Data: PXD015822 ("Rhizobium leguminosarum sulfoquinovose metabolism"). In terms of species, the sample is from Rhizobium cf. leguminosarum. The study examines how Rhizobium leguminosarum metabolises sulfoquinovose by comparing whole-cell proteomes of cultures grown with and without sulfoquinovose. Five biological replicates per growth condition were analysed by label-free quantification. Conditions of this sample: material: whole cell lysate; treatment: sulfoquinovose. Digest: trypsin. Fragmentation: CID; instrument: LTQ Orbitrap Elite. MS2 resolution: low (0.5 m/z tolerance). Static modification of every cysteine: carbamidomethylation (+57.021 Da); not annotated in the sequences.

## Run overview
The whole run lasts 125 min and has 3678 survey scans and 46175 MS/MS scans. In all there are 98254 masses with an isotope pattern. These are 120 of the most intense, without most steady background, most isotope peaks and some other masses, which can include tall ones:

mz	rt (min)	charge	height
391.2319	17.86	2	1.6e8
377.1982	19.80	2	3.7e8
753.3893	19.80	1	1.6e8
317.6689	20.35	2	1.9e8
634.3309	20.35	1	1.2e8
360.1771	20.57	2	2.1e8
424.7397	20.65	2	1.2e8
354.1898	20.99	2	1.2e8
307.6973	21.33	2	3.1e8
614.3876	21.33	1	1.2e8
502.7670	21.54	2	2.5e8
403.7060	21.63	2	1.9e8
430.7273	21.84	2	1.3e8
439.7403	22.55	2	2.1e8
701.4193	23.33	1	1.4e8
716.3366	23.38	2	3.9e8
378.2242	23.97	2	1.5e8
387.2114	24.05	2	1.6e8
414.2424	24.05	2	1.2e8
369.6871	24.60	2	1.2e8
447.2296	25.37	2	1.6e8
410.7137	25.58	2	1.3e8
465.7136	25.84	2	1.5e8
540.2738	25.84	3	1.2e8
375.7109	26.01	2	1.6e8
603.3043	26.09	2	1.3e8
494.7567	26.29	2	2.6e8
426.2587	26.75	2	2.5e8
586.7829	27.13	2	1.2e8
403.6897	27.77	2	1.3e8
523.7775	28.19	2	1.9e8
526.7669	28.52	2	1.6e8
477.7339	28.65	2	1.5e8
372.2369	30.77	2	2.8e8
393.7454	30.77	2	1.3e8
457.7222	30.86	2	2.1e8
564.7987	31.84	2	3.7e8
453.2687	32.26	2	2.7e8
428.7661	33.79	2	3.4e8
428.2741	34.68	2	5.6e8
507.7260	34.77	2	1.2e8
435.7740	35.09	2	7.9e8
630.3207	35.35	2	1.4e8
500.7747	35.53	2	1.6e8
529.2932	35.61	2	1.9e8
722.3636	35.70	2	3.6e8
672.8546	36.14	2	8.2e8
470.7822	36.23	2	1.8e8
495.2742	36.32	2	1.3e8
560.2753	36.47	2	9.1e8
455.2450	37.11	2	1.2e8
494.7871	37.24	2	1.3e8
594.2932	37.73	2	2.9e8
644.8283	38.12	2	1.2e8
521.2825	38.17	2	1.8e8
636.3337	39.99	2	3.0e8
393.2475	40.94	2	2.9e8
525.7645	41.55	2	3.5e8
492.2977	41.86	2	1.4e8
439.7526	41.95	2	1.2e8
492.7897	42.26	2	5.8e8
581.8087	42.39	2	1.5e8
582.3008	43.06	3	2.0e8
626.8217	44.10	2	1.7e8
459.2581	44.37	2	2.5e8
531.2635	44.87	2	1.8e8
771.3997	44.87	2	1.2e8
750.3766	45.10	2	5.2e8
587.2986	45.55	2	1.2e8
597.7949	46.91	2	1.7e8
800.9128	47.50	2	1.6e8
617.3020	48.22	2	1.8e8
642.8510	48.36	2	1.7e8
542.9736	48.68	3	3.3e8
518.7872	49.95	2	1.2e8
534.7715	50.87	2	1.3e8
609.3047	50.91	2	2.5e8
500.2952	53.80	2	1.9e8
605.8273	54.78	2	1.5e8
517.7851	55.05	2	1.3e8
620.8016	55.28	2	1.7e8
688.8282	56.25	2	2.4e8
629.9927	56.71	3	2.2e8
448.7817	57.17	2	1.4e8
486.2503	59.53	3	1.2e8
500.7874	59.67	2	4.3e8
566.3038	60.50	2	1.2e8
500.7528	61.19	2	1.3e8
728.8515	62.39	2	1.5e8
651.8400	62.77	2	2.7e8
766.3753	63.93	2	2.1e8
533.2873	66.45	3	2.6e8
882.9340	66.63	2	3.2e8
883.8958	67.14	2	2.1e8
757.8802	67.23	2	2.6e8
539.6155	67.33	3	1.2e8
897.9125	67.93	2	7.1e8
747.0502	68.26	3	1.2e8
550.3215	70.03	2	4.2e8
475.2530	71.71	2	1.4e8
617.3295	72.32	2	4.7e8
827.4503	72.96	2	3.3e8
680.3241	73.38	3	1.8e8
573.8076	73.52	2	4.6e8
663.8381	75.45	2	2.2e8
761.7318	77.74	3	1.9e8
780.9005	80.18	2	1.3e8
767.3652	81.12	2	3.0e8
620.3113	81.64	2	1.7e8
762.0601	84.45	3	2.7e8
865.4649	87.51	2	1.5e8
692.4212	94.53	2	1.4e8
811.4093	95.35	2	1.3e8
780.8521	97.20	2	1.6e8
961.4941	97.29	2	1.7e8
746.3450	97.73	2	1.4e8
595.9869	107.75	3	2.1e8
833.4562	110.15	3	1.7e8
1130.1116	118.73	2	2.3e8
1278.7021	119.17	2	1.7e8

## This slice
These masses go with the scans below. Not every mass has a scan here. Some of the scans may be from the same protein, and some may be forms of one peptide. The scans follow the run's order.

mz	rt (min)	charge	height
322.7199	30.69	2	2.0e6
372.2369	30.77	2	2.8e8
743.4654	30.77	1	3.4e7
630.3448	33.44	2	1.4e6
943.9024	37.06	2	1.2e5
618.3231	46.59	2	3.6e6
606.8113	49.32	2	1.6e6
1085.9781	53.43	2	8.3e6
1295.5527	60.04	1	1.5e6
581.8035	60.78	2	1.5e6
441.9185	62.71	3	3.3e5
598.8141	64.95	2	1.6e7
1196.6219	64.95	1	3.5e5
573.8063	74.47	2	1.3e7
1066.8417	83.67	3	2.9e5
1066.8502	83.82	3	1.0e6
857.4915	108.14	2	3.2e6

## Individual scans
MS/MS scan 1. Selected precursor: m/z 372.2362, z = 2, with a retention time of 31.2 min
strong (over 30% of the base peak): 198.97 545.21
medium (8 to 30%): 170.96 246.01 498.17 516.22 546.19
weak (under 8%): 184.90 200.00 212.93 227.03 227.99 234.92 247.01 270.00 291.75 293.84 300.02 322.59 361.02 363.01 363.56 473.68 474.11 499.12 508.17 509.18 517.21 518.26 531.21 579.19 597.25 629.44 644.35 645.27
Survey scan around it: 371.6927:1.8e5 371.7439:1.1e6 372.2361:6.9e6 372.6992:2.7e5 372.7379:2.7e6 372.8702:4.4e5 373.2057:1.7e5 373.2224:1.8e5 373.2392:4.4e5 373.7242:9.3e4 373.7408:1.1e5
Hits:
1) VVALDVK [99%]
Labelled peaks: 246.01 y2 +VK | 474.11 y4 +LD | 545.21 y5 +A | 644.35 y6 +V | 198.97 b2 +VV | 270.00 b3 +A | 498.17 b5 +LD | 170.96 a2 | 363.01 precursor-H2O++ | 499.12 b5 isotope | 546.19 y5 isotope | 645.27 y6 isotope

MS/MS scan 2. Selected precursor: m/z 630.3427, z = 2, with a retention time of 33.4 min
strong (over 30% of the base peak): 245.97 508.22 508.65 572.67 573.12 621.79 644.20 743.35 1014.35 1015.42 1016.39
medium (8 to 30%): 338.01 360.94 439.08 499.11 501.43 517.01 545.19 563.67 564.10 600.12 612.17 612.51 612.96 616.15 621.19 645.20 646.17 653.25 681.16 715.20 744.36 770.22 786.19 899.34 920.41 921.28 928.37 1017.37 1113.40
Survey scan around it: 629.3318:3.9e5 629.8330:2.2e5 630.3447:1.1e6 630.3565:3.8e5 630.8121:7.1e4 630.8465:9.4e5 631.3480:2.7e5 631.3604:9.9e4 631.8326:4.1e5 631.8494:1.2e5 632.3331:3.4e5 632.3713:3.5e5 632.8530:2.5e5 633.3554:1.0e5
Compared with scan 1, this peptide measures about 516.21 Da heavier. Shared peaks include that scan's y2, y5 and y6. Moved by the same mass: scan 1's b2 to 715.20 (b7 here), b3 to 786.19 (b8 here), b5 to 1014.35 (b10 here).
Hits:
1) DESGKVVALDVK [99%]
Labelled peaks: 245.97 y2 +VK | 545.19 y5 +ALD | 644.20 y6 +V | 743.35 y7 +V | 928.37 y9 +GK | 1015.42 y10 +S | 508.22 y10++ | 572.67 y11++ +E | 517.01 b5 | 616.15 b6 +V | 715.20 b7 +V | 786.19 b8 +A | 899.34 b9 +L | 1014.35 b10 +D | 1113.40 b11 +V | 499.11 b5-H2O | 360.94 y3 or a4 | 621.19 precursor-H2O++ | 645.20 y6 isotope | 744.36 y7 isotope | 1016.39 y10 isotope

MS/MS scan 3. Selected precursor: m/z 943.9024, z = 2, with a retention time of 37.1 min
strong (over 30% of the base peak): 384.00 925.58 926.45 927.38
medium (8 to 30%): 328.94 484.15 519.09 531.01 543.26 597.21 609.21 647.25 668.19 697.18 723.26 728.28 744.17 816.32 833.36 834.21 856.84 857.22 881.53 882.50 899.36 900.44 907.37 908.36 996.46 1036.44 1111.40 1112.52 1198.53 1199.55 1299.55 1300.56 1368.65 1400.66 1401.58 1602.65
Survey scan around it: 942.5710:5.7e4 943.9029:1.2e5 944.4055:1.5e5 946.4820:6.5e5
Hits:
1) VGQSDTTSDYWQGDEAK [99%]
Labelled peaks: 519.09 y5 | 647.25 y6 +Q | 833.36 y7 +W | 996.46 y8 +Y | 1111.40 y9 +D | 1198.53 y10 +S | 1299.55 y11 +T | 1400.66 y12 +T | 1602.65 y14 +SD | 1368.65 b12 | 816.32 y7-NH3 | 856.84 y15-H2O++ | 1036.44 b10-H2O | 834.21 y7 isotope | 1112.52 y9 isotope | 1199.55 y10 isotope | 1300.56 y11 isotope | 1401.58 y12 isotope

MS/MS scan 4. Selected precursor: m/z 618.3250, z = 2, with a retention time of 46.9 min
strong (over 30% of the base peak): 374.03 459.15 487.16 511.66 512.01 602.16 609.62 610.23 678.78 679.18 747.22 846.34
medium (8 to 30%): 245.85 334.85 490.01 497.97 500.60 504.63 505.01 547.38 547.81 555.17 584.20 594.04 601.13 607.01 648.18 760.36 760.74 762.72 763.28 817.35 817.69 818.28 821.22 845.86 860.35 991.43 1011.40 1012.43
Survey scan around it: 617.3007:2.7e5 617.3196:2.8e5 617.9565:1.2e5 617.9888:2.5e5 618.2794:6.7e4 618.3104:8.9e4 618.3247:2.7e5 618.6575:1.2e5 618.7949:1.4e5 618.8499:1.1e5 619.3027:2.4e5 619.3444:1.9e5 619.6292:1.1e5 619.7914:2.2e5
Hits: unassigned

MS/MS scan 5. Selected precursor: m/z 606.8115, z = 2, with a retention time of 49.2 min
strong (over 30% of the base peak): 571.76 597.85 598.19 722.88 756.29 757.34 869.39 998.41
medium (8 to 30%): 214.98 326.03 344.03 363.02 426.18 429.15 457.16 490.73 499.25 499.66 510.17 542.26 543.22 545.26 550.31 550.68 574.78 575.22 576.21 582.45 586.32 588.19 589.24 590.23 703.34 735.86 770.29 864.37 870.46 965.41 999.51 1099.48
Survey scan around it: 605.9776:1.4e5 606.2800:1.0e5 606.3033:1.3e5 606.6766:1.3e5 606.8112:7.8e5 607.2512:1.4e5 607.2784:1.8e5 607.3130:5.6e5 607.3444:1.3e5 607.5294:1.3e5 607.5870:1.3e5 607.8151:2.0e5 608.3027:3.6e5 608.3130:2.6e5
Hits:
1) ITEIFVM(ox)DTK [99%]
Labelled peaks: 363.02 y3 +DTK | 510.17 y4 +M(ox) | 756.29 y6 +FV | 869.39 y7 +I | 998.41 y8 +E | 499.66 y8++ | 1099.48 y9 +T | 550.31 y9++ | 214.98 b2 +IT | 344.03 b3 +E | 457.16 b4 +I | 703.34 b6 +FV | 965.41 b8 +M(ox)D | 326.03 b3-H2O | 586.32 b5-H2O | 429.15 a4 | 597.85 precursor-H2O++ | 757.34 y6 isotope | 870.46 y7 isotope | 999.51 y8 isotope

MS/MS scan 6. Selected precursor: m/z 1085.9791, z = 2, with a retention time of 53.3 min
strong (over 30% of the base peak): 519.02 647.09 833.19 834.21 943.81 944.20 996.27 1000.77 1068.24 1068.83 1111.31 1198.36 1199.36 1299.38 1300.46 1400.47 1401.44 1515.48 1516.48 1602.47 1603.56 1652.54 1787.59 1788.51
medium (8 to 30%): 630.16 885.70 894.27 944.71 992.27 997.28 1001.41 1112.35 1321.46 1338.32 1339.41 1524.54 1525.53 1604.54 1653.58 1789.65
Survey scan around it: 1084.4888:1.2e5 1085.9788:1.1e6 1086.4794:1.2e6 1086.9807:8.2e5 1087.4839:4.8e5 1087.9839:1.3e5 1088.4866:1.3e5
Against scan 3, this peptide measures about 284.15 Da heavier. Recurring here: that scan's y6, y7, y8, y9, y10, y11, y12 and y14. Moved by the same mass: scan 3's b12 to 1652.54 (b15 here).
Hits:
1) GLNVGQSDTTSDYWQGDEAK [99%]
Labelled peaks: 519.02 y5 | 647.09 y6 +Q | 833.19 y7 +W | 996.27 y8 +Y | 1111.31 y9 +D | 1198.36 y10 +S | 1299.38 y11 +T | 1400.47 y12 +T | 1515.48 y13 +D | 1602.47 y14 +S | 1787.59 y16 +GQ | 894.27 y16++ | 944.20 y17++ +V | 1000.77 y18++ +N | 1338.32 b13 | 1524.54 b14 +W | 1652.54 b15 +Q | 630.16 y6-NH3 | 1321.46 b13-NH3 | 885.70 y16-H2O++ or y16-NH3++ | 992.27 y18-H2O++ or y18-NH3++ | 834.21 y7 isotope | 997.28 y8 isotope | 1112.35 y9 isotope | 1199.36 y10 isotope | 1300.46 y11 isotope | 1339.41 b13 isotope | 1401.44 y12 isotope | 1516.48 y13 isotope | 1525.53 b14 isotope | 1603.56 y14 isotope | 1653.58 b15 isotope | 1788.51 y16 isotope

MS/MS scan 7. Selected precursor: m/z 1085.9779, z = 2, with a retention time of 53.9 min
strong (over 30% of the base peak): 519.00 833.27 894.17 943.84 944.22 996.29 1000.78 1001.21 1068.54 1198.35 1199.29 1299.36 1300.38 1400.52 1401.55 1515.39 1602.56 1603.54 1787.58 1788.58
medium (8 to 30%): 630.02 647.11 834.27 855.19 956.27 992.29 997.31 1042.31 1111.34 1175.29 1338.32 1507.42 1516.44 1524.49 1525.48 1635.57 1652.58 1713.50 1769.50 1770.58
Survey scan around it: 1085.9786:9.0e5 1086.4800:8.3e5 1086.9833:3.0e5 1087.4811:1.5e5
Same precursor as scan 6. The peaks in common include that scan's y11, y12, y13, y14, y16, y16++, y17++ and y18++.
Hits:
1) GLNVGQSDTTSDYWQGDEAK [99%]
Labelled peaks: 519.00 y5 | 647.11 y6 +Q | 833.27 y7 +W | 996.29 y8 +Y | 1111.34 y9 +D | 1198.35 y10 +S | 1299.36 y11 +T | 1400.52 y12 +T | 1515.39 y13 +D | 1602.56 y14 +S | 1787.58 y16 +GQ | 894.17 y16++ | 944.22 y17++ +V | 1000.78 y18++ +N | 1175.29 b12 | 1338.32 b13 +Y | 1524.49 b14 +W | 1652.58 b15 +Q | 1713.50 y15-NH3 | 1769.50 y16-H2O | 855.19 b9-NH3 | 956.27 b10-NH3 | 1042.31 b11-H2O | 1507.42 b14-NH3 | 1635.57 b15-NH3 | 992.29 y18-H2O++ or y18-NH3++ | 834.27 y7 isotope | 997.31 y8 isotope | 1199.29 y10 isotope | 1300.38 y11 isotope | 1401.55 y12 isotope | 1516.44 y13 isotope | 1525.48 b14 isotope | 1603.54 y14 isotope | 1788.58 y16 isotope

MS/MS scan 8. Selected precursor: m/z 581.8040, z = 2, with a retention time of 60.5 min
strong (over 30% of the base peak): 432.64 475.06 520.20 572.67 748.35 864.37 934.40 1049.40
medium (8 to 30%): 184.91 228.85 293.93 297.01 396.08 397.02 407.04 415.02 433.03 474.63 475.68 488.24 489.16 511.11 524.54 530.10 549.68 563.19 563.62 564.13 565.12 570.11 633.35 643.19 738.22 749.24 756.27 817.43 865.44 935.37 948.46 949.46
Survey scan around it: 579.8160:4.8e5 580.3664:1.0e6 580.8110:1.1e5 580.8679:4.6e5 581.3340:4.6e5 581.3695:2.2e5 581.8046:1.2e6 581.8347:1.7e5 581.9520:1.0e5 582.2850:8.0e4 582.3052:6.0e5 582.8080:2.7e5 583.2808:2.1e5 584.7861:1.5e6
Hits:
1) IDGEDLLIM(ox)K [99%]
Labelled peaks: 293.93 y2 +M(ox)K | 407.04 y3 +I | 520.20 y4 +L | 633.35 y5 +L | 748.35 y6 +D | 934.40 y8 +GE | 1049.40 y9 +D | 415.02 b4 | 530.10 b5 +D | 643.19 b6 +L | 756.27 b7 +L | 738.22 b7-H2O | 572.67 precursor-H2O++ | 749.24 y6 isotope | 935.37 y8 isotope

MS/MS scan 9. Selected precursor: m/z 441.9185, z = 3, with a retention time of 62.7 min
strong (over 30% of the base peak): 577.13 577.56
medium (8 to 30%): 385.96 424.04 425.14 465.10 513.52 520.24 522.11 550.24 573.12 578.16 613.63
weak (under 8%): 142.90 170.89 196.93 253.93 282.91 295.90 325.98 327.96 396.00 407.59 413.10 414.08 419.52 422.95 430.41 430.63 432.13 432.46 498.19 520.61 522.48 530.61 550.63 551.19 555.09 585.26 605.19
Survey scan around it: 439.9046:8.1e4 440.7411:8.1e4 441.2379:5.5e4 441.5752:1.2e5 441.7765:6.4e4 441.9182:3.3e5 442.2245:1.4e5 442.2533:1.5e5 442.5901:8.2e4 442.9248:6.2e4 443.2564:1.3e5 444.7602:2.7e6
Hits: no peptide assigned

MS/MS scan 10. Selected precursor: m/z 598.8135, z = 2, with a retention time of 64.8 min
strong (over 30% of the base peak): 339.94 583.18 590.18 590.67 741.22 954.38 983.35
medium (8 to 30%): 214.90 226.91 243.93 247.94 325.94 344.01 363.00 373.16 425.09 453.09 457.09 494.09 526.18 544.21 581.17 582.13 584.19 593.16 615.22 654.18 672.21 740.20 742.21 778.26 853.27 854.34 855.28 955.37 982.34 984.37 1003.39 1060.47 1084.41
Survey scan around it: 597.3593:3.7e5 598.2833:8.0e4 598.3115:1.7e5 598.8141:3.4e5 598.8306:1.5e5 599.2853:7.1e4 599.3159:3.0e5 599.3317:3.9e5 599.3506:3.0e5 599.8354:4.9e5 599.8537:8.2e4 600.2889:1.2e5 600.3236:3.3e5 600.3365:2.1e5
Against scan 5, this peptide measures about 16.00 Da lighter. Shared peaks include scan 5's b2, b3, b4 and y3. Moved by the same mass: that scan's y4 to 494.09, y6 to 740.20, y7 to 853.27, y8 to 982.34.
Hits:
1) ITEIFVMDTK [99%]
Labelled peaks: 247.94 y2 +TK | 363.00 y3 +D | 494.09 y4 +M | 593.16 y5 +V | 740.20 y6 +F | 853.27 y7 +I | 982.34 y8 +E | 214.90 b2 +IT | 344.01 b3 +E | 457.09 b4 +I | 325.94 b3-H2O | 590.67 precursor-NH3++

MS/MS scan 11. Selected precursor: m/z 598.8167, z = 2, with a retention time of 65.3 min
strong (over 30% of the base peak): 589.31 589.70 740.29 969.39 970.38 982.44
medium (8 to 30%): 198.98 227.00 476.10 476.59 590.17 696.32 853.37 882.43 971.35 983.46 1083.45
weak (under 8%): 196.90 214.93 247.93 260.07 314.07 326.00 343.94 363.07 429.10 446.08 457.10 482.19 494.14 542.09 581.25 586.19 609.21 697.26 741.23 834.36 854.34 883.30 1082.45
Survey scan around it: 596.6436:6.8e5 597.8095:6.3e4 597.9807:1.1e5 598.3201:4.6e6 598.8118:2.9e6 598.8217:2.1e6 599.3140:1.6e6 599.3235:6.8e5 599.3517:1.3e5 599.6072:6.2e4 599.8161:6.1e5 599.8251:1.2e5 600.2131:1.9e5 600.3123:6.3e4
Same precursor as scan 10 and at about the same time. The peaks in common include that scan's b2, b4, y3, y4, y6, y7 and y8.
Hits:
1) ITEIFVMDTK [99%]
Labelled peaks: 363.07 y3 +DTK | 494.14 y4 +M | 740.29 y6 +FV | 853.37 y7 +I | 982.44 y8 +E | 1083.45 y9 +T | 214.93 b2 +IT | 457.10 b4 +EI | 834.36 b7 +FVM | 476.10 y4-H2O | 196.90 b2-H2O | 326.00 b3-H2O | 586.19 b5-H2O | 589.70 precursor-H2O++ | 741.23 y6 isotope | 854.34 y7 isotope | 983.46 y8 isotope

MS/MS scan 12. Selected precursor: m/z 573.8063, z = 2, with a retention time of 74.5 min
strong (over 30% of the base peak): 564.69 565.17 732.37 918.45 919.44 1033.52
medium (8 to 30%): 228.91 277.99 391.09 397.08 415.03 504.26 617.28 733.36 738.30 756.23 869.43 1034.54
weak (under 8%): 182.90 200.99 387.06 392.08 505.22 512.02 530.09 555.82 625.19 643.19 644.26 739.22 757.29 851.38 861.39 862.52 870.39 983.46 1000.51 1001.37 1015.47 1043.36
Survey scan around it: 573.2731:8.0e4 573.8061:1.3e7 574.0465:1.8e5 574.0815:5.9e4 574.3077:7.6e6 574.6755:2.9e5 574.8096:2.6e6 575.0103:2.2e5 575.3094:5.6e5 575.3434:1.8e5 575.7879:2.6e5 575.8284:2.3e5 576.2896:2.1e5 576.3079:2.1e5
Compared with scan 8, this peptide measures about 16.00 Da lighter. Shared peaks include that scan's b4, b5, b6 and b7. Moved by the same mass: that scan's y2 to 277.99, y3 to 391.09, y4 to 504.26, y5 to 617.28, y6 to 732.37.
Hits:
1) IDGEDLLIMK [99%]
Labelled peaks: 277.99 y2 +MK | 391.09 y3 +I | 504.26 y4 +L | 617.28 y5 +L | 732.37 y6 +D | 861.39 y7 +E | 918.45 y8 +G | 1033.52 y9 +D | 228.91 b2 +ID | 415.03 b4 +GE | 530.09 b5 +D | 643.19 b6 +L | 756.23 b7 +L | 869.43 b8 +I | 1000.51 b9 +M | 1015.47 y9-H2O | 397.08 b4-H2O | 512.02 b5-H2O | 625.19 b6-H2O | 738.30 b7-H2O | 851.38 b8-H2O | 200.99 a2 | 387.06 a4 | 564.69 precursor-H2O++ | 392.08 y3 isotope | 505.22 y4 isotope | 733.36 y6 isotope | 739.22 b7-H2O isotope | 757.29 b7 isotope | 870.39 b8 isotope | 919.44 y8 isotope | 1001.37 b9 isotope | 1034.54 y9 isotope

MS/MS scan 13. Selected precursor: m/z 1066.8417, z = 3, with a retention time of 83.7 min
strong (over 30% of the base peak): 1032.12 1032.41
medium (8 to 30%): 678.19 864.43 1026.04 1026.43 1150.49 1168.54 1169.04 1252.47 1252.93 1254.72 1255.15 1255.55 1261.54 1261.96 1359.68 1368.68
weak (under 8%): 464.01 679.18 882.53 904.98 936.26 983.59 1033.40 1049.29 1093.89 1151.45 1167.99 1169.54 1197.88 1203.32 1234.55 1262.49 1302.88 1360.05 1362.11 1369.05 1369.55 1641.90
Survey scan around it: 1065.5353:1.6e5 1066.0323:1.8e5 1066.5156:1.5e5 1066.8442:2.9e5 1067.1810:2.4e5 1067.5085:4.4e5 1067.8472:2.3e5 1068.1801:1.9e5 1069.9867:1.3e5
Hits:
1) DAVFVDEIEKDESTQTLQSQASVTISDDK [60%]
Labelled peaks: 464.01 y4 | 678.19 y6 +TI | 864.43 y8 +SV | 1150.49 y11 +SQA | 904.98 y17++ | 1168.54 b21++ | 1252.47 b23-H2O++ or b23-NH3++ | 679.18 y6 isotope | 1151.45 y11 isotope

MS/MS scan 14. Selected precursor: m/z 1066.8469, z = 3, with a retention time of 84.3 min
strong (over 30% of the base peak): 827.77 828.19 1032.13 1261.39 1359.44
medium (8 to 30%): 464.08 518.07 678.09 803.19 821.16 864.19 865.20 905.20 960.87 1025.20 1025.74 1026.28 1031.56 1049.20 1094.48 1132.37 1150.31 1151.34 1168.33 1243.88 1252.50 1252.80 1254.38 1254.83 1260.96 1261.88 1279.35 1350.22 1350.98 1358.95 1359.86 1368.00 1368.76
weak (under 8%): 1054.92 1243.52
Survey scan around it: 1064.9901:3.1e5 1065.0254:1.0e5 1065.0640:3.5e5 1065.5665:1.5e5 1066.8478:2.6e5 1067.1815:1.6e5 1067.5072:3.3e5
Hits:
1) DAVFVDEIEKDESTQTLQSQASVTISDDK [90%]
Labelled peaks: 464.08 y4 | 678.09 y6 +TI | 864.19 y8 +SV | 1150.31 y11 +SQA | 905.20 y17++ | 1261.39 b11 | 960.87 b17++ | 1025.20 b18++ +Q | 1168.33 b21++ +SQA | 1260.96 b23++ +SV | 1368.00 b25++ +TI | 1243.52 b11-H2O | 1358.95 b25-H2O++ | 1132.37 b20++ or y11-H2O

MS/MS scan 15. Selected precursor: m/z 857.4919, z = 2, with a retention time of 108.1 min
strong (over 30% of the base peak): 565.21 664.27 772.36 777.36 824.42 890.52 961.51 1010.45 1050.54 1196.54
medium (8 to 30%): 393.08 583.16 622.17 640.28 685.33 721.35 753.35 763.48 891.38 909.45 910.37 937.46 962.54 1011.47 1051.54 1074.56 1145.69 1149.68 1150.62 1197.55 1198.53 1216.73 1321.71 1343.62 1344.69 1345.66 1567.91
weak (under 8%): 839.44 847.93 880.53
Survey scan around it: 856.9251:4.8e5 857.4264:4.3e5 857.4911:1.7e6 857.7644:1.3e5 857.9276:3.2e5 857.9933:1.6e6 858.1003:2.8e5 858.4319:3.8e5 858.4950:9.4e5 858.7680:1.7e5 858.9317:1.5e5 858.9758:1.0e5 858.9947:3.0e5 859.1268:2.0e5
Hits: no peptide assigned

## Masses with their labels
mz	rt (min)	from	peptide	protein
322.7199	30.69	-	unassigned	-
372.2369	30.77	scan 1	VVALDVK	groES
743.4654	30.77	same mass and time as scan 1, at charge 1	VVALDVK	groES
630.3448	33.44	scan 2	DESGKVVALDVK	groES
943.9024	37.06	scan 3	VGQSDTTSDYWQGDEAK	Uncharacterized protein (A0A7Y2R6E3)
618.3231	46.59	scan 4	unassigned	-
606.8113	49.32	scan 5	ITEIFVM(ox)DTK	Uncharacterized protein (A0A7Y2R6E3)
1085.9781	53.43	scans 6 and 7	GLNVGQSDTTSDYWQGDEAK	Uncharacterized protein (A0A7Y2R6E3)
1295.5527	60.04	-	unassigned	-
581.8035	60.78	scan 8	IDGEDLLIM(ox)K	groES
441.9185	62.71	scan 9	unassigned	-
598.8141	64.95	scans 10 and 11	ITEIFVMDTK	Uncharacterized protein (A0A7Y2R6E3)
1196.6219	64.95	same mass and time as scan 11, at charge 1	ITEIFVMDTK	Uncharacterized protein (A0A7Y2R6E3)
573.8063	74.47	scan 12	IDGEDLLIMK	groES
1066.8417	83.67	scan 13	DAVFVDEIEKDESTQTLQSQASVTISDDK (uncertain)	Uncharacterized protein (A0A7Y2R6E3), if the peptide is right
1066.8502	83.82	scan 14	DAVFVDEIEKDESTQTLQSQASVTISDDK	Uncharacterized protein (A0A7Y2R6E3)
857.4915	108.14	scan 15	unassigned	-

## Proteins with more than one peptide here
- Scans 1, 2, 8 and 12: 3 peptides of Co-chaperonin GroES (groES, B5ZRD7, Rhizobium leguminosarum). These scans cover residues 52-63 and 80-89 of its 98 residues.
- Scans 3, 5, 6, 7, 10, 11 and 14: 4 peptides of Uncharacterized protein (HLI17_17150, A0A7Y2R6E3, Rhizobium laguerreae). These scans cover residues 110-139 and 149-177 of its 193 residues. Scan 13 may belong here too.